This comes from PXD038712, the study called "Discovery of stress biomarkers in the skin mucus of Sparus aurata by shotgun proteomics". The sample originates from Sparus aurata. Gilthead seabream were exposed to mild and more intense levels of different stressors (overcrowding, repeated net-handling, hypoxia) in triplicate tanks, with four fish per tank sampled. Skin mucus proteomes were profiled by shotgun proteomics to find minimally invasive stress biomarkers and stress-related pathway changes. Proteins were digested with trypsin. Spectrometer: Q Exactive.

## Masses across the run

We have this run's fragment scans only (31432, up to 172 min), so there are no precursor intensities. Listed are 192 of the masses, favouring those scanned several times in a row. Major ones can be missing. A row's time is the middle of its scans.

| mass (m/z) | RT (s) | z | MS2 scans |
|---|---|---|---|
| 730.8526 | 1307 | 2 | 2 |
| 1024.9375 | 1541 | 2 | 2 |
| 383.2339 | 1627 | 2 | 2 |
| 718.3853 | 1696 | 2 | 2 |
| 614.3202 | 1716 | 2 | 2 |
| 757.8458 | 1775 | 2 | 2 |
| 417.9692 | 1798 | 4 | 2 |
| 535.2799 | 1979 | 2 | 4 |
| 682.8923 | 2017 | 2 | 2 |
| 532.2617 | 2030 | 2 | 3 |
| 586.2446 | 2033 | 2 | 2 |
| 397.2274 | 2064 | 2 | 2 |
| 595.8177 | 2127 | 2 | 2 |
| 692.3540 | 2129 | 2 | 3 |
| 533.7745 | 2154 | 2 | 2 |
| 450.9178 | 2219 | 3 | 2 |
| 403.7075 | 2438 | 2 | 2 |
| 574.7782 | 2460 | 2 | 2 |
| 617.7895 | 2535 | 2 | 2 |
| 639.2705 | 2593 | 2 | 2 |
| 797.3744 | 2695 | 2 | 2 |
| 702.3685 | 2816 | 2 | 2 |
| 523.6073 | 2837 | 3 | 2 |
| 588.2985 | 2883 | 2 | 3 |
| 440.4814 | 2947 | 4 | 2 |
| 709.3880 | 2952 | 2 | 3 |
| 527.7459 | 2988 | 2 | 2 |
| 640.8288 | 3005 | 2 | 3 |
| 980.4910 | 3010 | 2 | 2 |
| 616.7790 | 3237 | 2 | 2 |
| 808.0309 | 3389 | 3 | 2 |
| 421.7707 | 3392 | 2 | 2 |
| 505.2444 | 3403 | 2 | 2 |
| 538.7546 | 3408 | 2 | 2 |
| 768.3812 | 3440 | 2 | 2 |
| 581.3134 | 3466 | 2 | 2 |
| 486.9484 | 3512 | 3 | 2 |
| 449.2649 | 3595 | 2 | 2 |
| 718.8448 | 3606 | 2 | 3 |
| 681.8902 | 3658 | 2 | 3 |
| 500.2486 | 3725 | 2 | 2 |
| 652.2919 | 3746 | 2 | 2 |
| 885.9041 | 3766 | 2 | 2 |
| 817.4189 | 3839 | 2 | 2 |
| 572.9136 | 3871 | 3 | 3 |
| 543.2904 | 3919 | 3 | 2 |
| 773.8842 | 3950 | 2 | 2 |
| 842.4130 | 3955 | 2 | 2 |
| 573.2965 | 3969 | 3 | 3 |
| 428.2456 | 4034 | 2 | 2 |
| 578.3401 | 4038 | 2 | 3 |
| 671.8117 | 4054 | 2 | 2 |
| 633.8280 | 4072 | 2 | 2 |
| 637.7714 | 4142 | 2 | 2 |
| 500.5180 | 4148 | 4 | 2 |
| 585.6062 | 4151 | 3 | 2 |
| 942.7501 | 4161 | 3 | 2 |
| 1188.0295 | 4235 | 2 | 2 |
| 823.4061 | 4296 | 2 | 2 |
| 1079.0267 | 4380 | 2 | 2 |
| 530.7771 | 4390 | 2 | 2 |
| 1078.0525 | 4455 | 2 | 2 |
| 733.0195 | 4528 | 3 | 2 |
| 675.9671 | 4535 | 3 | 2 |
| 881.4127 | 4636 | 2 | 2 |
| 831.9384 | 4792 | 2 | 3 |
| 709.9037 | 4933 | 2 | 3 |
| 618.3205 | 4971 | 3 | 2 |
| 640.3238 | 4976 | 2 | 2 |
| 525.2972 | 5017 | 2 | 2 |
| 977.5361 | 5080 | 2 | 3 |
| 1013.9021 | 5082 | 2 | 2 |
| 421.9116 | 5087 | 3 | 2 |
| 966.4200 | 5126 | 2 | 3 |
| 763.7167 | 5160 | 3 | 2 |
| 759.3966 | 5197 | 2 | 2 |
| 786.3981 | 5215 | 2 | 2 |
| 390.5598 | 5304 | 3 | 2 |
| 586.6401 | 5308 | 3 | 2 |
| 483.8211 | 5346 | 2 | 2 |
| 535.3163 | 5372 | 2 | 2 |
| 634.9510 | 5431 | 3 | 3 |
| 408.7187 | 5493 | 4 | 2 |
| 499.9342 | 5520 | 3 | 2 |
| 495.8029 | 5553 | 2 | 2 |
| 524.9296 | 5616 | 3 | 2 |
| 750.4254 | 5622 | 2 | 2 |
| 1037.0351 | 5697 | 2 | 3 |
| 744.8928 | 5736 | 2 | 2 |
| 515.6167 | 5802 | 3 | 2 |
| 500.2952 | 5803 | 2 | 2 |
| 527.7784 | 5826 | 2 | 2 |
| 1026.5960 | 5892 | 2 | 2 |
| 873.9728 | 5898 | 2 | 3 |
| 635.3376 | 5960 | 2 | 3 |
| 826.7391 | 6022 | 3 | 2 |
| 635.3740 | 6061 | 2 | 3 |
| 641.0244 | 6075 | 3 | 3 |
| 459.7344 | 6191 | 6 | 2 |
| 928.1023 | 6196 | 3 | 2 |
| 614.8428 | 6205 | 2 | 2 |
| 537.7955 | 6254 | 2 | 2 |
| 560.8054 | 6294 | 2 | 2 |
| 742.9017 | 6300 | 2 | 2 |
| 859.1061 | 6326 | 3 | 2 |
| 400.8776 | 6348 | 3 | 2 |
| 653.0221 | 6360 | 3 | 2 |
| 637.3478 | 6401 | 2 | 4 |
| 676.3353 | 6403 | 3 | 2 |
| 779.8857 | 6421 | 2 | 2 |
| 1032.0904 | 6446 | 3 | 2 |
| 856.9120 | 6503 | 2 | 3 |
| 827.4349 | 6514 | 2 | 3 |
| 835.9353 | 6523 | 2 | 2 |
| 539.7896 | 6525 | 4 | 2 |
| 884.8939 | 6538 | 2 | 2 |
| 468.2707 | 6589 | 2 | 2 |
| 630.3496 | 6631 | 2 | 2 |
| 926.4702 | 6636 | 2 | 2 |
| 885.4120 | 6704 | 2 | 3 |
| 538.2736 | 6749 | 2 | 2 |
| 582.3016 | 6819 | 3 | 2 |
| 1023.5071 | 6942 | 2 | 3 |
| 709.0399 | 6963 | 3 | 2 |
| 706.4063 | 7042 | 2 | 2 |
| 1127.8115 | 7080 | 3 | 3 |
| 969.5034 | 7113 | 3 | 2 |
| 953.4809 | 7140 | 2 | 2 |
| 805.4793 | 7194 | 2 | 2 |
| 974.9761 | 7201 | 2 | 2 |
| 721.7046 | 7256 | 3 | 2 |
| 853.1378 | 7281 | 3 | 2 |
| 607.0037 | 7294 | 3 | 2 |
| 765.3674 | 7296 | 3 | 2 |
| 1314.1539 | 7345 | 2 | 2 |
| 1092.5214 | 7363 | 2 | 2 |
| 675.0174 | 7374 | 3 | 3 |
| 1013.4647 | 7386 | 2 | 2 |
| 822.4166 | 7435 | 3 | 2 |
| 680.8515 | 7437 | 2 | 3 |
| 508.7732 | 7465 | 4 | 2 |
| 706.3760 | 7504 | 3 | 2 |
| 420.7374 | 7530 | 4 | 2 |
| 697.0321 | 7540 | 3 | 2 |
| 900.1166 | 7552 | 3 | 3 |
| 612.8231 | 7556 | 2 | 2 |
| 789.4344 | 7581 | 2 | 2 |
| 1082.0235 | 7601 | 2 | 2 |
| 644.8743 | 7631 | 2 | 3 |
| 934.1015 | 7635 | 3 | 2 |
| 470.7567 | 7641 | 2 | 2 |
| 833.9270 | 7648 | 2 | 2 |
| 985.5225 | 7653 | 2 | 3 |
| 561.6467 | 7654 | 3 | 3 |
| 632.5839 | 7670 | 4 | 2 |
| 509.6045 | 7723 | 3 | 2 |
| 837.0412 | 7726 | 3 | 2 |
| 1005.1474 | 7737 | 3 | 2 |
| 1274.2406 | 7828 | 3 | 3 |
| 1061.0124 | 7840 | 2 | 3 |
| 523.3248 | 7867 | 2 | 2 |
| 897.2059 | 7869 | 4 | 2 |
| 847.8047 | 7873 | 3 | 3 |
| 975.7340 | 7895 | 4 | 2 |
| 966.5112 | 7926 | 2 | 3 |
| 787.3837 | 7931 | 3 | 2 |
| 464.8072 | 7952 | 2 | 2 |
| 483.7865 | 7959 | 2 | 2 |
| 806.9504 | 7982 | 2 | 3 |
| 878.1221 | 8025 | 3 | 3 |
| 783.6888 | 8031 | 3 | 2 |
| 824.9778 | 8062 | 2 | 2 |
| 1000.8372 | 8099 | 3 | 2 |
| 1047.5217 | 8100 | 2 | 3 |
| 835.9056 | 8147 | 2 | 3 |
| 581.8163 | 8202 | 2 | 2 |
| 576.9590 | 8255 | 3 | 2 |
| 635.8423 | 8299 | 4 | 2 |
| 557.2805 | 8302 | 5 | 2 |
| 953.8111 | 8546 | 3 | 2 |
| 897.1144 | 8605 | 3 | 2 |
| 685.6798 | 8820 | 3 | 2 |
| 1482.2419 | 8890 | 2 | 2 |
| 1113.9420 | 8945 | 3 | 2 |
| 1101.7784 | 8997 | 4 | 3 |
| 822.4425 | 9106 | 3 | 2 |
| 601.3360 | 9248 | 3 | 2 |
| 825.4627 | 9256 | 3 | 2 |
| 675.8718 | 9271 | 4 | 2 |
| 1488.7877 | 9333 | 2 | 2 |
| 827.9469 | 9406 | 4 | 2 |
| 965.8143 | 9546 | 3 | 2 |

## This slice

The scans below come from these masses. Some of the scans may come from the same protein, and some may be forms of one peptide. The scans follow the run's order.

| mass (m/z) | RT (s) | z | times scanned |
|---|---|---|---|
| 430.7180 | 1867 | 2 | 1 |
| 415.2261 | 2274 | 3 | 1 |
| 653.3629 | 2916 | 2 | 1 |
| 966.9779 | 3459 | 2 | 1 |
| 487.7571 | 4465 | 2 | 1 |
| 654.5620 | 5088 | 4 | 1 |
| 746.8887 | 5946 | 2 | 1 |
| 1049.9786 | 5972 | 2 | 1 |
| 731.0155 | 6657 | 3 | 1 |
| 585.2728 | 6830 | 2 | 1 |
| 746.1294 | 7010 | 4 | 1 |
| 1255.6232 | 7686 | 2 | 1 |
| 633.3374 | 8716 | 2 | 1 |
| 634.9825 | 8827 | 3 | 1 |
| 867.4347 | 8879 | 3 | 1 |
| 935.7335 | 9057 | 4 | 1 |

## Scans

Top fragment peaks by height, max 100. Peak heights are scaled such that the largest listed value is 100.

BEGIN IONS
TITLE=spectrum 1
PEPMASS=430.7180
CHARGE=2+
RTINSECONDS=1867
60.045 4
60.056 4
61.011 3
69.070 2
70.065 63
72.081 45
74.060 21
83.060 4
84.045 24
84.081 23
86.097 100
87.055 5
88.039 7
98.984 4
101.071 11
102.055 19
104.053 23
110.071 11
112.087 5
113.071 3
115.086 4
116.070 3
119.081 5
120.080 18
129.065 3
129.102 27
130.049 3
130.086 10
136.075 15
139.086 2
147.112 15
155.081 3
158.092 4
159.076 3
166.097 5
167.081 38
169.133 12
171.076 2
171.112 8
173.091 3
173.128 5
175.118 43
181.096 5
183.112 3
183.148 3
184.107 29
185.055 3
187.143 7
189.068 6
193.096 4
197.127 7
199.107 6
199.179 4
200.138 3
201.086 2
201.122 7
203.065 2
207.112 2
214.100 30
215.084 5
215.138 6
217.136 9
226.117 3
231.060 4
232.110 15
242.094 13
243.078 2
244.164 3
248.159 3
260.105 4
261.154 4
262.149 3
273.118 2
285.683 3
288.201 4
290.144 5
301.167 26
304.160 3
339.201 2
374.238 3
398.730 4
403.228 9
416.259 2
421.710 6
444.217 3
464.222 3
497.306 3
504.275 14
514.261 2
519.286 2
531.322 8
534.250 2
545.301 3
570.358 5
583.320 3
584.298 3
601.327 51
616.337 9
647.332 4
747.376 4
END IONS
Fragment ions: 175.118 -> y1 +R | 290.144 -> y2 +D | 403.228 -> y3 +I | 504.275 -> y4 +T | 601.327 -> y5 +P | 301.167 -> y5^2 | 260.105 -> b2 +QM | 158.092 -> y1-NH3 | 273.118 -> y2-NH3 | 583.320 -> y5-H2O | 584.298 -> y5-NH3 | 242.094 -> b2-H2O | 243.078 -> b2-NH3 | 101.071 -> a1 | 232.110 -> a2 | 421.710 -> precursor-H2O^2 | 70.065 -> immonium P | 74.060 -> immonium T | 84.045 -> immonium Q-NH3 | 86.097 -> immonium L/I | 88.039 -> immonium D | 104.053 -> immonium M | 112.087 -> immonium R-NH3
Proposed sequence: QMPTIDR
Probability correct: 98%
Other candidates: n/a

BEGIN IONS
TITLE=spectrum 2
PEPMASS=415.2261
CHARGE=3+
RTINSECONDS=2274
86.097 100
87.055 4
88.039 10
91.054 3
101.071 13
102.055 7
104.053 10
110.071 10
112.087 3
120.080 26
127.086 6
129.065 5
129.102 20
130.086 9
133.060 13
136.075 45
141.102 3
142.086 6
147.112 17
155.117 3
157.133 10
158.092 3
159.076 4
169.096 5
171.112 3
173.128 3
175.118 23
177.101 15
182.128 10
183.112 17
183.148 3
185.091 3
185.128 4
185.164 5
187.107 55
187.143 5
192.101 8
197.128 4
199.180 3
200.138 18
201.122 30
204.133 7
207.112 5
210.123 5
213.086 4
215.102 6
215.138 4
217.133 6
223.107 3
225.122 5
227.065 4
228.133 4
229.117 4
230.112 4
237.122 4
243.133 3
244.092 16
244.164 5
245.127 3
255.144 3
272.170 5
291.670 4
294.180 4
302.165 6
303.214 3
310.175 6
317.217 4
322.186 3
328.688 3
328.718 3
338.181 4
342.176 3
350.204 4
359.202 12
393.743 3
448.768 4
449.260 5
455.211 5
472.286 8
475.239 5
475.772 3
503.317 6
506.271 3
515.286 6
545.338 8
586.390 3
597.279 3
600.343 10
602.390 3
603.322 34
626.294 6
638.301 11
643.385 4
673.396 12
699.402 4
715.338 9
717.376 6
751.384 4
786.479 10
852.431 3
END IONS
Fragment ions: 175.118 -> y1 +R | 303.214 -> y2 +K | 545.338 -> y4 +EI | 673.396 -> y5 +Q | 786.479 -> y6 +L | 393.743 -> y6^2 | 515.286 -> y8^2 +DQ | 215.102 -> b2 +DV | 158.092 -> y1-NH3 | 200.138 -> y3-NH3^2 | 328.688 -> y5-NH3^2 | 448.768 -> y7-H2O^2 | 449.260 -> y7-NH3^2 | 88.039 -> a1 | 187.107 -> a2 | 86.097 -> immonium L/I | 101.071 -> immonium Q | 102.055 -> immonium E | 112.087 -> immonium R-NH3
Proposed sequence: DVDQLQEIKR
Probability correct: 99%
Other candidates: n/a
Likely interfering peptide: YTGATIYHYR (3+, m/z 415.54): 338.181 -> y2 | 475.239 -> y3 | 638.301 -> y4 | 751.384 -> y5 | 852.431 -> y6

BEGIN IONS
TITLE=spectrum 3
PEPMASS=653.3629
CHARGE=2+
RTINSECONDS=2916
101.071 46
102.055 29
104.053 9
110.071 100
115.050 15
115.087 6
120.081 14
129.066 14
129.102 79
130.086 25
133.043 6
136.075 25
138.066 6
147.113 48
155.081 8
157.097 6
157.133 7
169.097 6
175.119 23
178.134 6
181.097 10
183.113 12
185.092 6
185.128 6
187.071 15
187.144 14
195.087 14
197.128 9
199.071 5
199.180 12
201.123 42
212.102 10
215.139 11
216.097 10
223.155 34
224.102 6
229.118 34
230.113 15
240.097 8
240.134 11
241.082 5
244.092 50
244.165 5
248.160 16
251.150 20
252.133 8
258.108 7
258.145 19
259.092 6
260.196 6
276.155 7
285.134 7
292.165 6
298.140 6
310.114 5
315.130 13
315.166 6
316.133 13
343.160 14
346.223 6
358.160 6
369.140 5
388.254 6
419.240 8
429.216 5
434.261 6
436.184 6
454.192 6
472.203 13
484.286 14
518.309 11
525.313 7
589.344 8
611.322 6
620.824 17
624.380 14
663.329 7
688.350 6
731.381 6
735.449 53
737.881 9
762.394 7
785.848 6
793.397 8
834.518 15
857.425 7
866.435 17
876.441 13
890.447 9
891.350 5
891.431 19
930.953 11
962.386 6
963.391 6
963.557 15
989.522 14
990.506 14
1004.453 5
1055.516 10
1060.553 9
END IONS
Fragment ions: 147.113 -> y1 +K | 388.254 -> y4 +AVA | 525.313 -> y5 +H | 735.449 -> y7 +PL | 834.518 -> y8 +V | 963.557 -> y9 +E | 115.050 -> b2 +GG | 244.092 -> b3 +E | 343.160 -> b4 +V | 472.203 -> b5 +E | 129.102 -> y1-H2O | 130.086 -> y1-NH3 | 201.123 -> y2-NH3 | 454.192 -> b5-H2O | 216.097 -> a3 | 315.166 -> a4 | 358.160 -> internal EVE | 419.240 -> internal PLHA | 518.309 -> internal PLHAV | 589.344 -> internal PLHAVA | 102.055 -> immonium E | 110.071 -> immonium H
Proposed sequence: GGEVEVPLHAVAK
Probability correct: 99%
Other candidates: n/a
Likely interfering peptide: M(ox)PAINVNDSVTK (2+, m/z 652.83): 248.160 -> y2 | 316.133 -> b3 | 429.216 -> b4 | 434.261 -> y4 | 663.329 -> y6 | 762.394 -> y7 | 876.441 -> y8 | 989.522 -> y9

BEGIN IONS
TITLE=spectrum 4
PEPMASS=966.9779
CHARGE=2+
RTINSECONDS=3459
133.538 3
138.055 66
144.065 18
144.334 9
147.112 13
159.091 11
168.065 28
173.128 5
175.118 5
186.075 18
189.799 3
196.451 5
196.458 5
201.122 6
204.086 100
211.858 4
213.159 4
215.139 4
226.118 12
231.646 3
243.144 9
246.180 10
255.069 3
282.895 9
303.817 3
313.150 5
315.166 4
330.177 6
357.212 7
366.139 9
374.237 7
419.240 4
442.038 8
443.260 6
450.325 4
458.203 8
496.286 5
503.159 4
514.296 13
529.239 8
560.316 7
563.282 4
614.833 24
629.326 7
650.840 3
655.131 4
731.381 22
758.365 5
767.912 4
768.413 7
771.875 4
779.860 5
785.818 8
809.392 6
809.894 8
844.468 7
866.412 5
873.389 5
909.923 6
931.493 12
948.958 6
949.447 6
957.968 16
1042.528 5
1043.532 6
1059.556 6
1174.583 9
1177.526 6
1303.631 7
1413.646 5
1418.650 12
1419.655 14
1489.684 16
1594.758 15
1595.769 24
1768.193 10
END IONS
Fragment ions: -
Proposed sequence: no peptide assigned

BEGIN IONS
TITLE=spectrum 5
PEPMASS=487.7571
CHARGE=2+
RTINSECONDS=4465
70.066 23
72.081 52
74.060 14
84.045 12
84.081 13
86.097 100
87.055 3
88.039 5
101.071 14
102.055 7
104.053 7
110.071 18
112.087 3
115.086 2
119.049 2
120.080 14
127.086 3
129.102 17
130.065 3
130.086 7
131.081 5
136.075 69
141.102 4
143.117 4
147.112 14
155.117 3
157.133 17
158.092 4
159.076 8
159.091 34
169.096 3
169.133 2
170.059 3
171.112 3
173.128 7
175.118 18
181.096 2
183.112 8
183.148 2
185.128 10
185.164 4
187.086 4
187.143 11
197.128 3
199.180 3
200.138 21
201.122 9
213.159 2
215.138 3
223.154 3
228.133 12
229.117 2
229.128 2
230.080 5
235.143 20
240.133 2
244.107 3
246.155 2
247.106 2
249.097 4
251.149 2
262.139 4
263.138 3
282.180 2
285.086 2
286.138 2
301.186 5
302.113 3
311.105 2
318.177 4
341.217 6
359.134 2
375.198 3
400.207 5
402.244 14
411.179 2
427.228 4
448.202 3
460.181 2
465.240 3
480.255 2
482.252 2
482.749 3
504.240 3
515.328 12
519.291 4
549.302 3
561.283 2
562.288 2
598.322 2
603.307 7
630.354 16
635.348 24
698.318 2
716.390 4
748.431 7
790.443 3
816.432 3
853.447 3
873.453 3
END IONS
Fragment ions: 175.118 -> y1 +R | 246.155 -> y2 +A | 402.244 -> y4 +GV | 515.328 -> y5 +L | 630.354 -> y6 +D | 816.432 -> y7 +W | 873.453 -> y8 +G | 159.076 -> b2 +TG | 460.181 -> b4 +WD | 158.092 -> y1-NH3 | 229.128 -> y2-NH3 | 400.207 -> y7-NH3^2 | 74.060 -> a1 | 131.081 -> a2 | 228.133 -> internal GVA | 286.138 -> internal DLG | 341.217 -> internal LGVA | 359.134 -> internal GWD | 72.081 -> immonium V | 86.097 -> immonium L/I | 88.039 -> immonium D | 112.087 -> immonium R-NH3 | 159.091 -> immonium W
Proposed sequence: TGWDLGVAR
Probability correct: 99%
Other candidates: n/a

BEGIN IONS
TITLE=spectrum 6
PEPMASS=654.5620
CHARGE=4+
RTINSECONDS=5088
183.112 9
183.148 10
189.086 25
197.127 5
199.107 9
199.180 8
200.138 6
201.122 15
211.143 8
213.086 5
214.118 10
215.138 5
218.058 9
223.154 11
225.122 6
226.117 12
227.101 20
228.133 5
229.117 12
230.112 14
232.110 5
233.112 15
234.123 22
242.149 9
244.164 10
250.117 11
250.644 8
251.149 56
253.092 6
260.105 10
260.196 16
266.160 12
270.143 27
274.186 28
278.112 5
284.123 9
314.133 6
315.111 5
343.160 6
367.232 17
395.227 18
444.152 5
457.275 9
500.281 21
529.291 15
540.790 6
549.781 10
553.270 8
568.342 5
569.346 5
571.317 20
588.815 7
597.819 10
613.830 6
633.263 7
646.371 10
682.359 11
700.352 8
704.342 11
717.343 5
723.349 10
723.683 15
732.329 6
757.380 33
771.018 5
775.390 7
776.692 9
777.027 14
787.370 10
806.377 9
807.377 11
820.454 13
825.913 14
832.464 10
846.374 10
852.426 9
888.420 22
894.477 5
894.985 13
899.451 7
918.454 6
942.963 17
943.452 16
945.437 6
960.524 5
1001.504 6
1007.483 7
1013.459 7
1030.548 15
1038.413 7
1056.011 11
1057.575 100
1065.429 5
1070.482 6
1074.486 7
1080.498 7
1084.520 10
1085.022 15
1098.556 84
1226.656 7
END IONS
Fragment ions: 274.186 -> y2 +VR | 500.281 -> y4 +PE | 250.644 -> y4^2 | 571.317 -> y5 +A | 700.352 -> y6 +E | 757.380 -> y7 +G | 888.420 -> y8 +M | 1001.504 -> y9 +L | 1098.556 -> y10 +P | 549.781 -> y10^2 | 1226.656 -> y11 +K | 613.830 -> y11^2 | 682.359 -> y12^2 +H | 775.390 -> y14^2 +AD | 825.913 -> y15^2 +T | 899.451 -> y16^2 +F | 942.963 -> y17^2 +S | 1007.483 -> y18^2 +E | 1056.011 -> y19^2 +P | 704.342 -> y19^3 | 1084.520 -> y20^2 +G | 723.349 -> y20^3 | 776.692 -> y21^3 +C(cam) | 189.086 -> b2 +ST | 270.143 -> b3-H2O | 284.123 -> internal GPE | 314.133 -> internal PES | 315.111 -> internal C(cam)GP | 444.152 -> internal C(cam)GPE | 723.683 -> y20^3 iso1 | 777.027 -> y21^3 iso1 | 1085.022 -> y20^2 iso1
Proposed sequence: STVC(cam)GPESFTADHKPLMGEAPEVR
Probability correct: 99%
Other candidates: n/a

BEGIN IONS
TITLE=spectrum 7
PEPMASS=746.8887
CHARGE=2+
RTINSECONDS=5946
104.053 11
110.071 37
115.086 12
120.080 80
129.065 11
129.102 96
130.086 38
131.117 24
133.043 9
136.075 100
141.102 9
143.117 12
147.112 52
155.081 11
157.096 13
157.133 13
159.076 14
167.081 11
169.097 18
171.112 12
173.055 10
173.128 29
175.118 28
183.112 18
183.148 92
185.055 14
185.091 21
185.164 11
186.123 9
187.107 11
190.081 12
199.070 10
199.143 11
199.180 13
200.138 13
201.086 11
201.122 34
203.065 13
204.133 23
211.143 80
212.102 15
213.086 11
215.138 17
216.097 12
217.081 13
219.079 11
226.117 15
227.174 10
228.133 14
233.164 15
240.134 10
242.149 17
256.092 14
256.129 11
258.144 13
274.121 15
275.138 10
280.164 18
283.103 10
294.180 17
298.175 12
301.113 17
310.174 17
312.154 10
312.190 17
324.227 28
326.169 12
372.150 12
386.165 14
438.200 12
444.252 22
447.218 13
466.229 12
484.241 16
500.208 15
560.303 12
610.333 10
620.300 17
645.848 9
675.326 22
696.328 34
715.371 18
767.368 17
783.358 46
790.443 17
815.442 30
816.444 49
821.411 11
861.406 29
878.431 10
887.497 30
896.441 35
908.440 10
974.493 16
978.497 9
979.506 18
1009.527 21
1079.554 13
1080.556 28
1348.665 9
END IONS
Fragment ions: 386.165 -> y3 +HTE | 500.208 -> y4 +N | 696.328 -> y6 +PV | 783.358 -> y7 +S | 896.441 -> y8 +I | 1009.527 -> y9 +I | 610.333 -> y11^2 +PL | 645.848 -> y12^2 +A | 203.065 -> b2 +DS | 484.241 -> b5 +APL | 878.431 -> y8-H2O | 185.055 -> b2-H2O | 256.092 -> b3-H2O | 466.229 -> b5-H2O | 110.071 -> immonium H
Proposed sequence: DSAPLIISPVNHTE
Probability correct: 90%
Other candidates: n/a

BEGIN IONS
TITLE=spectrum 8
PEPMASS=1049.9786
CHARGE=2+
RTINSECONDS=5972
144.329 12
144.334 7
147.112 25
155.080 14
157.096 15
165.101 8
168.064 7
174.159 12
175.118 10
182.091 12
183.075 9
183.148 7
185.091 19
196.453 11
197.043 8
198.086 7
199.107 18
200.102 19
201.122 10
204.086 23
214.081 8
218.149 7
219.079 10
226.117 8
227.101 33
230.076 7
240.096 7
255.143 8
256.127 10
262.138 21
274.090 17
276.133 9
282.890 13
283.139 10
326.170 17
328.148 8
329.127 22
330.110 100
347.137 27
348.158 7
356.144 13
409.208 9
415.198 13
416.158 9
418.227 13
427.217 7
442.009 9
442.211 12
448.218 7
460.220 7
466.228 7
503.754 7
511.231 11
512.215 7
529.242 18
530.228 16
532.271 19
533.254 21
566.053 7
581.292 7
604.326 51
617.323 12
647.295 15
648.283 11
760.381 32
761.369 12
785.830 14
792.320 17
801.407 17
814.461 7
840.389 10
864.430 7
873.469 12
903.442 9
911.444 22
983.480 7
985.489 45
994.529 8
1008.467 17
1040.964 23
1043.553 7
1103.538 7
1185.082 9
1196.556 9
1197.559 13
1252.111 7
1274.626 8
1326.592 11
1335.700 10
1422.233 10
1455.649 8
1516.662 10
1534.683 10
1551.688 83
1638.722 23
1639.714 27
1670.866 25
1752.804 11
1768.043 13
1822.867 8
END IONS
Fragment ions: -
Proposed sequence: no reliable match

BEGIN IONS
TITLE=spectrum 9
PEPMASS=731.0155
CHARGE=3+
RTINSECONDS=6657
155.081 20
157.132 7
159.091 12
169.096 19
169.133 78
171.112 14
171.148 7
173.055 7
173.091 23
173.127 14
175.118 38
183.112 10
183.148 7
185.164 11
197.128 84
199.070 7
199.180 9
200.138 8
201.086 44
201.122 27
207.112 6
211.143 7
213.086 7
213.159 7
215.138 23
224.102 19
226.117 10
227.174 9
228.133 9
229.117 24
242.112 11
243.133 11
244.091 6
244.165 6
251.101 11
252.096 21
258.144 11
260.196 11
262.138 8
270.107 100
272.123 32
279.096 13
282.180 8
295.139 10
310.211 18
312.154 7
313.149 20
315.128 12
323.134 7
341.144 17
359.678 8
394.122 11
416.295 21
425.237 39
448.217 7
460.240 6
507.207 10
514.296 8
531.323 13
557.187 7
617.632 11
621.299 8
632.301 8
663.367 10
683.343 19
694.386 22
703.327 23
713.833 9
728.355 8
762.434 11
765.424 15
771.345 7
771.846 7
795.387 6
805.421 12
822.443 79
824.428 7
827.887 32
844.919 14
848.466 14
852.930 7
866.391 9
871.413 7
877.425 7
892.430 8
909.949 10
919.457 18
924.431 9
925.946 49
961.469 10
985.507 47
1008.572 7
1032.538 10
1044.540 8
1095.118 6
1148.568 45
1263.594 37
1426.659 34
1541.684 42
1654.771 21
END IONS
Fragment ions: 175.118 -> y1 +R | 416.295 -> y3 +LK | 531.323 -> y4 +D | 694.386 -> y5 +Y | 765.424 -> y6 +A | 822.443 -> y7 +G | 985.507 -> y8 +Y | 1148.568 -> y9 +Y | 1263.594 -> y10 +D | 632.301 -> y10^2 | 1426.659 -> y11 +Y | 713.833 -> y11^2 | 1541.684 -> y12 +D | 771.345 -> y12^2 | 1654.771 -> y13 +I | 827.887 -> y13^2 | 877.425 -> y14^2 +V | 925.946 -> y15^2 +P | 961.469 -> y16^2 +A | 173.055 -> b2 +DG | 270.107 -> b3 +P | 341.144 -> b4 +A | 200.138 -> y3-NH3^2 | 514.296 -> y4-NH3 | 805.421 -> y7-NH3 | 252.096 -> b3-H2O | 323.134 -> b4-H2O | 242.112 -> a3 | 313.149 -> a4 | 155.081 -> internal GP | 169.096 -> internal PA | 169.133 -> internal PV-CO | 185.164 -> internal VI-CO | 197.128 -> internal PV | 201.122 -> internal ID-CO | 213.159 -> internal VI | 226.117 -> internal GPA | 229.117 -> internal ID | 251.101 -> internal DY-CO | 279.096 -> internal DY | 310.211 -> internal PVI | 394.122 -> internal DYD | 425.237 -> internal PVID | 507.207 -> internal IDYD | 557.187 -> internal DYDY | 703.327 -> internal PVIDYD | 771.846 -> y12^2 iso1
Proposed sequence: DGPAPVIDYDYYGAYDLKR
Probability correct: 99%
Other candidates: n/a

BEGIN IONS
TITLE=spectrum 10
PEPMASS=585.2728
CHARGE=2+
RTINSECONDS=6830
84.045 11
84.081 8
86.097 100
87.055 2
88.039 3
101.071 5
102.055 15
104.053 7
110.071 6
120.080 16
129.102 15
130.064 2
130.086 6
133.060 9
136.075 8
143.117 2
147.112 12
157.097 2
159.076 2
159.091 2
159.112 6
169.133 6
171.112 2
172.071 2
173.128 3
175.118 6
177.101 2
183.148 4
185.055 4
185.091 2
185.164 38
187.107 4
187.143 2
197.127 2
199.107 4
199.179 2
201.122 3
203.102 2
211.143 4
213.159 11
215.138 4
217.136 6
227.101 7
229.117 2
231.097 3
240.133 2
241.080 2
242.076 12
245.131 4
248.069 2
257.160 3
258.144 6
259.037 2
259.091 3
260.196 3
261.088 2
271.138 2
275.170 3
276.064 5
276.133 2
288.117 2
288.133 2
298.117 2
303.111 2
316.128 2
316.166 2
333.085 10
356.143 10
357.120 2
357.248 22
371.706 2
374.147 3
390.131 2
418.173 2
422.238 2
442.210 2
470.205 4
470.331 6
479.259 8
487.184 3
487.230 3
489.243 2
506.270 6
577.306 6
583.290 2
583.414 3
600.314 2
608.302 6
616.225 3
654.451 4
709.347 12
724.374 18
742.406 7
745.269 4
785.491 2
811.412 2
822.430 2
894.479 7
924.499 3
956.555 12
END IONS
Fragment ions: 175.118 -> y1 +R | 506.270 -> y4 +PFS | 577.306 -> y5 +A | 724.374 -> y6 +F | 894.479 -> y8 +GI | 276.064 -> b2 +DC(cam) | 333.085 -> b3 +G | 489.243 -> y4-NH3 | 88.039 -> a1 | 248.069 -> a2 | 316.166 -> internal FAP | 86.097 -> immonium L/I | 120.080 -> immonium F
Proposed sequence: DC(cam)GIFAPFSR
Probability correct: 99%
Other candidates: n/a
Likely interfering peptide: LVGNMALLPLK (2+, m/z 584.86): 147.112 -> y1 | 213.159 -> b2 | 260.196 -> y2 | 357.248 -> y3 | 470.331 -> y4 | 583.414 -> y5 | 654.451 -> y6 | 785.491 -> y7 | 956.555 -> y9

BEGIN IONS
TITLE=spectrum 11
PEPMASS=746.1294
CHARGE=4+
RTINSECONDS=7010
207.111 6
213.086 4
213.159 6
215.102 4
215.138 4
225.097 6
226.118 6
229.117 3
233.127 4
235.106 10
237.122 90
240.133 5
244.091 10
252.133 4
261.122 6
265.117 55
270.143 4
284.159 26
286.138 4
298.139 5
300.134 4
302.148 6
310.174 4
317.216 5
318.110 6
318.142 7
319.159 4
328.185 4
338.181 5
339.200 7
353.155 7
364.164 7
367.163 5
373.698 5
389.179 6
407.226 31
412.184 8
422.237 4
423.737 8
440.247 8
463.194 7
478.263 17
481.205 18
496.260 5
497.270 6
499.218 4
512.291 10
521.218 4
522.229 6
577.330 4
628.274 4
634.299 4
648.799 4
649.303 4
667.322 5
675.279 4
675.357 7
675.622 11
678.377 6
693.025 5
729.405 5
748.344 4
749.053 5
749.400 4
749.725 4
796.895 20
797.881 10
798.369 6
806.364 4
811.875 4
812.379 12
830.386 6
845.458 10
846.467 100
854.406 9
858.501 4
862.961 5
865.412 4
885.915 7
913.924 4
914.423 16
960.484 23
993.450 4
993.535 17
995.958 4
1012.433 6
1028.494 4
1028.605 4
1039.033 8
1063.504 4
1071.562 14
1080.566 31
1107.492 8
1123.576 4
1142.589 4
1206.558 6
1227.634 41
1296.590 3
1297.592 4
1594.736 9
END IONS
Fragment ions: 319.159 -> y3 +DGK | 521.218 -> y5 +SD | 634.299 -> y6 +L | 1071.562 -> y10 | 796.895 -> y15^2 | 854.406 -> y16^2 +D | 512.291 -> b4 | 675.357 -> b5 +Y | 338.181 -> b5^2 | 373.698 -> b6^2 +A | 845.458 -> b7 +V | 960.484 -> b8 +D | 1142.589 -> b10-H2O | 846.467 -> b7 iso1
Proposed sequence: RVQQYAVDVTLDPDTAHPNLILSDDGK selected as M+1
Probability correct: 90%
Other candidates: n/a

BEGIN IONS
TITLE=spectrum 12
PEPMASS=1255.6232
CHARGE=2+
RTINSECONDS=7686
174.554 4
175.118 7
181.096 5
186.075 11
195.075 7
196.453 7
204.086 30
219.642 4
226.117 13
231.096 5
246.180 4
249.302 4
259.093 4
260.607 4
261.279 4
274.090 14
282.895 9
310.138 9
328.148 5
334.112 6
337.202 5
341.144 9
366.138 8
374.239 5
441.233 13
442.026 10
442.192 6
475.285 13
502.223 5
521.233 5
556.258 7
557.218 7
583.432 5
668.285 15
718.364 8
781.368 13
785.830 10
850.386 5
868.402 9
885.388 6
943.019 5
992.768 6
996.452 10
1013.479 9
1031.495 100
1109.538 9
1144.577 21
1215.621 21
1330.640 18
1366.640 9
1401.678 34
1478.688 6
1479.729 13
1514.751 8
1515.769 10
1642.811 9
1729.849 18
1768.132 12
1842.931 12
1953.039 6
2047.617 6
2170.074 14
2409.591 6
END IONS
Fragment ions: 246.180 -> y2 +VK | 374.239 -> y3 +Q | 475.285 -> y4 +T | 718.364 -> y6 +QD | 1031.495 -> y9 +PSE | 1144.577 -> y10 +L | 1215.621 -> y11 +A | 1330.640 -> y12 +D | 1401.678 -> y13 +A | 1514.751 -> y14 +L | 1642.811 -> y15 +Q | 1729.849 -> y16 +S | 1842.931 -> y17 +L | 2170.074 -> y20 +PTE | 341.144 -> b3 +DPQ | 668.285 -> b6 +PTE | 781.368 -> b7 +L | 868.402 -> b8 +S | 996.452 -> b9 +Q | 1109.538 -> b10 +L | 1366.640 -> b13 +ADA | 1479.729 -> b14 +L | 1013.479 -> y9-H2O | 195.075 -> b2-H2O | 521.233 -> b5-H2O | 850.386 -> b8-H2O | 226.117 -> internal PQ | 231.096 -> internal TE | 310.138 -> internal PTE-H2O | 328.148 -> internal PTE | 441.233 -> internal PTEL | 442.192 -> internal PSEQ | 557.218 -> internal PSEQD
Proposed sequence: DPQPTELSQLADALPSEQDTQVK
Probability correct: 90%
Other candidates: n/a

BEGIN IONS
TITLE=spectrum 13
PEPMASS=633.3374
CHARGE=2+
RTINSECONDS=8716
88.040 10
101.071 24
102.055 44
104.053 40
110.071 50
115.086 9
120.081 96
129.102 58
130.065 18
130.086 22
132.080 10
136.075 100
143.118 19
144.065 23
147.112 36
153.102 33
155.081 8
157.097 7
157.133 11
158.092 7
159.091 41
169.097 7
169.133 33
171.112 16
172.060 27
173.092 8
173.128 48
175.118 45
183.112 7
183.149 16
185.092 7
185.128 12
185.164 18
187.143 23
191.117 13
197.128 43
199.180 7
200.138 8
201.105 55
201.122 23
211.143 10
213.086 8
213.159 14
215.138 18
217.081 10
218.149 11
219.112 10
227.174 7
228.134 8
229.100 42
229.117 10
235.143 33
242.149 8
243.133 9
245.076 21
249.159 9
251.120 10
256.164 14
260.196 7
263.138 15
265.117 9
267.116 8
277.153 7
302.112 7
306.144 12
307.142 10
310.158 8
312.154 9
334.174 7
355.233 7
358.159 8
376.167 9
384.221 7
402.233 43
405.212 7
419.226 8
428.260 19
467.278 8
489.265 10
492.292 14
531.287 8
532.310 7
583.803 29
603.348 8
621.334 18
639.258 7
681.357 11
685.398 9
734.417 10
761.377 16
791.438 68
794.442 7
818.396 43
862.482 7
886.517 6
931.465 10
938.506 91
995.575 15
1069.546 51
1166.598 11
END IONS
Fragment ions: 175.118 -> y1 +R | 492.292 -> y4 +AVF | 621.334 -> y5 +E | 734.417 -> y6 +L | 791.438 -> y7 +G | 938.506 -> y8 +F | 1069.546 -> y9 +M | 1166.598 -> y10 +P | 583.803 -> y10^2 | 197.128 -> b2 +VP | 158.092 -> y1-NH3 | 310.158 -> b3-H2O | 169.133 -> a2 | 376.167 -> internal PMF | 102.055 -> immonium E | 104.053 -> immonium M | 120.081 -> immonium F
Proposed sequence: VPMFGLEAVFR
Probability correct: 99%
Other candidates: n/a

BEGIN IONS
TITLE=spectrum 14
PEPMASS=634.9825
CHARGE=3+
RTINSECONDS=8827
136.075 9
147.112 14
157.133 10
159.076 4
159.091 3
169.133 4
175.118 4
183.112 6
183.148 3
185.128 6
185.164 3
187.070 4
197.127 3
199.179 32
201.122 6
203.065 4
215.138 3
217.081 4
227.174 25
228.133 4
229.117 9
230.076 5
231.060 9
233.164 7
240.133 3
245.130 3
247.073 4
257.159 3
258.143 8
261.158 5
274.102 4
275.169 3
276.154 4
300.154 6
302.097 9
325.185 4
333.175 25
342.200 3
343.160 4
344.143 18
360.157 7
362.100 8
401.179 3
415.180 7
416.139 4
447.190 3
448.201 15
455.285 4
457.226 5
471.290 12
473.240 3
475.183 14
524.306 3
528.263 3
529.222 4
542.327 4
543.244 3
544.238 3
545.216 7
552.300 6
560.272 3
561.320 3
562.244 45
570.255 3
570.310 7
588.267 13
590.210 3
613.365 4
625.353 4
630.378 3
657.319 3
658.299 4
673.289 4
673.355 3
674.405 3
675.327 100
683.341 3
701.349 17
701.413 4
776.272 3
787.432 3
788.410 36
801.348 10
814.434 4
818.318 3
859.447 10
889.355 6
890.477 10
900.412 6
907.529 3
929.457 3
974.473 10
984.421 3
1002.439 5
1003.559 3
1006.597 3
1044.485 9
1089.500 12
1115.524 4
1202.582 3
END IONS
Fragment ions: 147.112 -> y1 +K | 276.154 -> y2 +E | 333.175 -> y3 +G | 448.201 -> y4 +D | 562.244 -> y5 +N | 675.327 -> y6 +L | 788.410 -> y7 +I | 859.447 -> y8 +A | 974.473 -> y9 +D | 1089.500 -> y10 +D | 1202.582 -> y11 +L | 227.174 -> b2 +LL | 455.285 -> b4 +LD | 570.310 -> b5 +D | 701.349 -> b6 +M | 814.434 -> b7 +L | 929.457 -> b8 +D | 1044.485 -> b9 +D | 1115.524 -> b10 +A | 258.143 -> y2-H2O | 544.238 -> y5-H2O | 545.216 -> y5-NH3 | 657.319 -> y6-H2O | 658.299 -> y6-NH3 | 552.300 -> b5-H2O | 683.341 -> b6-H2O | 199.179 -> a2 | 673.355 -> a6 | 157.133 -> internal AI-CO | 159.076 -> internal DA-CO | 185.128 -> internal AI | 187.070 -> internal DA | 201.122 -> internal LD-CO | 203.065 -> internal DD-CO | 228.133 -> internal LN | 229.117 -> internal LD | 230.076 -> internal ND | 231.060 -> internal DD | 245.130 -> internal ML | 247.073 -> internal DM | 300.154 -> internal DAI | 302.097 -> internal DDA | 342.200 -> internal LLD | 343.160 -> internal LND | 344.143 -> internal LDD | 360.157 -> internal DML | 362.100 -> internal DDM | 415.180 -> internal LDDA | 416.139 -> internal NDGE | 457.226 -> internal LLDD | 475.183 -> internal LDDM
Proposed sequence: LLLDDMLDDAILNDGEK
Probability correct: 99%
Other candidates: n/a

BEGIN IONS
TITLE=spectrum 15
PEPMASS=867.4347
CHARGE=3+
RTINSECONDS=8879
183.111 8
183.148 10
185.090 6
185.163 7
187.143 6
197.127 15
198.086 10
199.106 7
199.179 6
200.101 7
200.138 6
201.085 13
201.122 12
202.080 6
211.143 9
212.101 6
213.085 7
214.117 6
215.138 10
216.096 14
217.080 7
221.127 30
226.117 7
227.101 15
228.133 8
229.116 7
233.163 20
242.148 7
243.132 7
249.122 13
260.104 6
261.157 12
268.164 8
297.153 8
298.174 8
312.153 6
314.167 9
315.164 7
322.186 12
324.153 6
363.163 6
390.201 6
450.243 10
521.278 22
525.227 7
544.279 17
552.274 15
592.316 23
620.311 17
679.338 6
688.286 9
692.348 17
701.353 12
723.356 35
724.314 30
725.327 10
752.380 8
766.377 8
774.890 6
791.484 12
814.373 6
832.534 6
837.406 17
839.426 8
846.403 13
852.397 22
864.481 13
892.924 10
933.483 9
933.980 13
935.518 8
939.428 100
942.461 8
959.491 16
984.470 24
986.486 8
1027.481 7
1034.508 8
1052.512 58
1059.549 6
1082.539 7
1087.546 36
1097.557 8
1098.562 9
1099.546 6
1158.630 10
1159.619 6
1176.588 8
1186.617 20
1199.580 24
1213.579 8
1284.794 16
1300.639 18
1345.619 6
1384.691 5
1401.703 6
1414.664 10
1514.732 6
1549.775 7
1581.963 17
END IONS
Fragment ions: 322.186 -> y2 +FR | 450.243 -> y3 +Q | 521.278 -> y4 +A | 592.316 -> y5 +A | 723.356 -> y6 +M | 852.397 -> y7 +E | 939.428 -> y8 +S | 1052.512 -> y9 +I | 1199.580 -> y10 +F | 1414.664 -> y12 +NT | 942.461 -> y16^2 | 1176.588 -> y20^2 | 249.122 -> b2 +TF | 363.163 -> b3 +N | 620.311 -> b5 +TR | 846.403 -> b7 +PE | 959.491 -> b8 +L | 1087.546 -> b9 +Q | 544.279 -> b9^2 | 1186.617 -> b10 +V | 1401.703 -> b12 +NT | 701.353 -> b12^2 | 774.890 -> b13^2 +F | 1213.579 -> b21^2 | 1034.508 -> y9-H2O | 692.348 -> b12-H2O^2 | 766.377 -> b13-NH3^2 | 221.127 -> a2 | 1059.549 -> a9 | 1300.639 -> precursor^2 | 183.111 -> internal IS-H2O | 198.086 -> internal NT-H2O | 199.106 -> internal PE-CO | 200.101 -> internal AQ | 200.138 -> internal QV-CO | 201.122 -> internal IS | 214.117 -> internal VN | 215.138 -> internal EL-CO | 216.096 -> internal NT | 217.080 -> internal SE | 227.101 -> internal PE | 228.133 -> internal QV | 233.163 -> internal FI-CO | 242.148 -> internal LQ | 243.132 -> internal EL | 261.157 -> internal FI | 297.153 -> internal VNT-H2O | 315.164 -> internal VNT
Proposed sequence: TFNTRPELQVNTFISEMAAQFR
Probability correct: 99%
Other candidates: n/a

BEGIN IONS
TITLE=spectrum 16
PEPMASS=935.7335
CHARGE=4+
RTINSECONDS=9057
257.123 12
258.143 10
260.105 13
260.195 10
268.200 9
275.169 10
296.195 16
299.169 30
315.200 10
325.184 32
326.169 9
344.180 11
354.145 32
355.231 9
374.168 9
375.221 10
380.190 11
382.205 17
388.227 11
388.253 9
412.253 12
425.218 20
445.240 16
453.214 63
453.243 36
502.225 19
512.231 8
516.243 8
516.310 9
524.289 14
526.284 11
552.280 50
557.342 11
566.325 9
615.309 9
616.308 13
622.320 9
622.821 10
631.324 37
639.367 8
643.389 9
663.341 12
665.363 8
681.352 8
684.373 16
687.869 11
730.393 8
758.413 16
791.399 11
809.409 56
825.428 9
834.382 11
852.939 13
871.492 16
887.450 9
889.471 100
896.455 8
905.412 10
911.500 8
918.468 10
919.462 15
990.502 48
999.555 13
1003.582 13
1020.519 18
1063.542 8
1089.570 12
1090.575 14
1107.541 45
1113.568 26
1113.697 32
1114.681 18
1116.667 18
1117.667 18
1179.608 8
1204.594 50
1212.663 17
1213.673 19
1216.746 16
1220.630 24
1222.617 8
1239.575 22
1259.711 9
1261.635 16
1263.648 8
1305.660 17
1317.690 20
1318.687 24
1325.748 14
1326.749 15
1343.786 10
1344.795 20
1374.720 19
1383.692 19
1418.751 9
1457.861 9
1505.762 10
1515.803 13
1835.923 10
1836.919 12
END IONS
Fragment ions: 275.169 -> y2 +QK | 388.253 -> y3 +I | 516.310 -> y4 +Q | 889.471 -> y7 +PFE | 445.240 -> y7^2 | 1020.519 -> y8 +M | 1107.541 -> y9 +S | 1220.630 -> y10 +L | 1383.692 -> y11 +Y | 1835.923 -> y15 | 918.468 -> y15^2 | 380.190 -> b3 +EHL | 681.352 -> b6 +TSL | 809.409 -> b7 +Q | 1261.635 -> b12 | 631.324 -> b12^2 | 1374.720 -> b13 +I | 687.869 -> b13^2 | 1505.762 -> b14 +M | 852.939 -> b16^2 +QA | 896.455 -> b17^2 +S | 258.143 -> y2-NH3 | 663.341 -> b6-H2O | 791.399 -> b7-H2O | 622.320 -> b12-H2O^2 | 622.821 -> b12-NH3^2 | 887.450 -> b17-H2O^2 | 299.169 -> internal LNA | 325.184 -> internal PVQ | 374.168 -> internal PFE | 382.205 -> internal PGLN | 412.253 -> internal LNAI | 453.243 -> internal PVQQ | 502.225 -> internal PFEQ | 566.325 -> internal PGLNAI | 615.309 -> internal PFEQI | 616.308 -> internal PVQQY | 1836.919 -> y15 iso1
Proposed sequence: EHLTSLQPGLNAIMQASLPVQQYLSMPFEQIQK
Probability correct: 99%
Other candidates: n/a

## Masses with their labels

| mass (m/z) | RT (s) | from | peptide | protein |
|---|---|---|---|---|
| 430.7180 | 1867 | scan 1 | QMPTIDR | casp1 |
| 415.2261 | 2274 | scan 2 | DVDQLQEIKR | ASL |
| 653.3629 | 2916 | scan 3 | GGEVEVPLHAVAK | cyldl |
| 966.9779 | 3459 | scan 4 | no label | - |
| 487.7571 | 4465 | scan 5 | TGWDLGVAR | a variant or close relative of E3 ubiquitin-protein ligase TRIM39-like (A0A671VTH4) |
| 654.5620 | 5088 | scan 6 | STVC(cam)GPESFTADHKPLMGEAPEVR | SARDH |
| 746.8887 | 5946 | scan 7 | DSAPLIISPVNHTE | E3 ubiquitin-protein ligase TRIM39-like (A0A671VTH4) (or a close relative) |
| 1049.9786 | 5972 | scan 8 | no label | - |
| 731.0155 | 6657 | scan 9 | DGPAPVIDYDYYGAYDLKR | SARDH |
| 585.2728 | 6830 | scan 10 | DC(cam)GIFAPFSR | cyldl |
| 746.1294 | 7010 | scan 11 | RVQQYAVDVTLDPDTAHPNLILSDDGK selected as M+1 | E3 ubiquitin-protein ligase TRIM39-like (A0A671VTH4) |
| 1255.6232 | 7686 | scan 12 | DPQPTELSQLADALPSEQDTQVK | apobb.1 |
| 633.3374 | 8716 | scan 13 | VPMFGLEAVFR | SARDH |
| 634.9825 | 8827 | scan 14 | LLLDDMLDDAILNDGEK | a variant or close relative of casp1 |
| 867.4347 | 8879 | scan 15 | TFNTRPELQVNTFISEMAAQFR | E3 ubiquitin-protein ligase TRIM39-like (A0A671VTH4) |
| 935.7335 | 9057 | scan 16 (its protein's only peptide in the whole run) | EHLTSLQPGLNAIMQASLPVQQYLSMPFEQIQK | THOC5 (rests on one peptide) |

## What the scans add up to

- Scans 1 and 14: 2 peptides of Caspase-1 (casp1, A8E0J8) or of its close relatives.
- Scans 3 and 10: 2 peptides of Ubiquitin carboxyl-terminal hydrolase CYLD (cyldl, A0A671XIW4). These scans cover residues 170-179 and 248-260 of its 769 residues.
- Scans 5, 7, 11 and 15: 4 peptides of E3 ubiquitin-protein ligase TRIM39-like (LOC115586118, A0A671VTH4) or of its close relatives.
- Scans 6, 9 and 13: 3 peptides of Sarcosine dehydrogenase, mitochondrial (SARDH, A0A671X3W7). These scans cover residues 380-403, 516-534 and 836-846 of its 921 residues.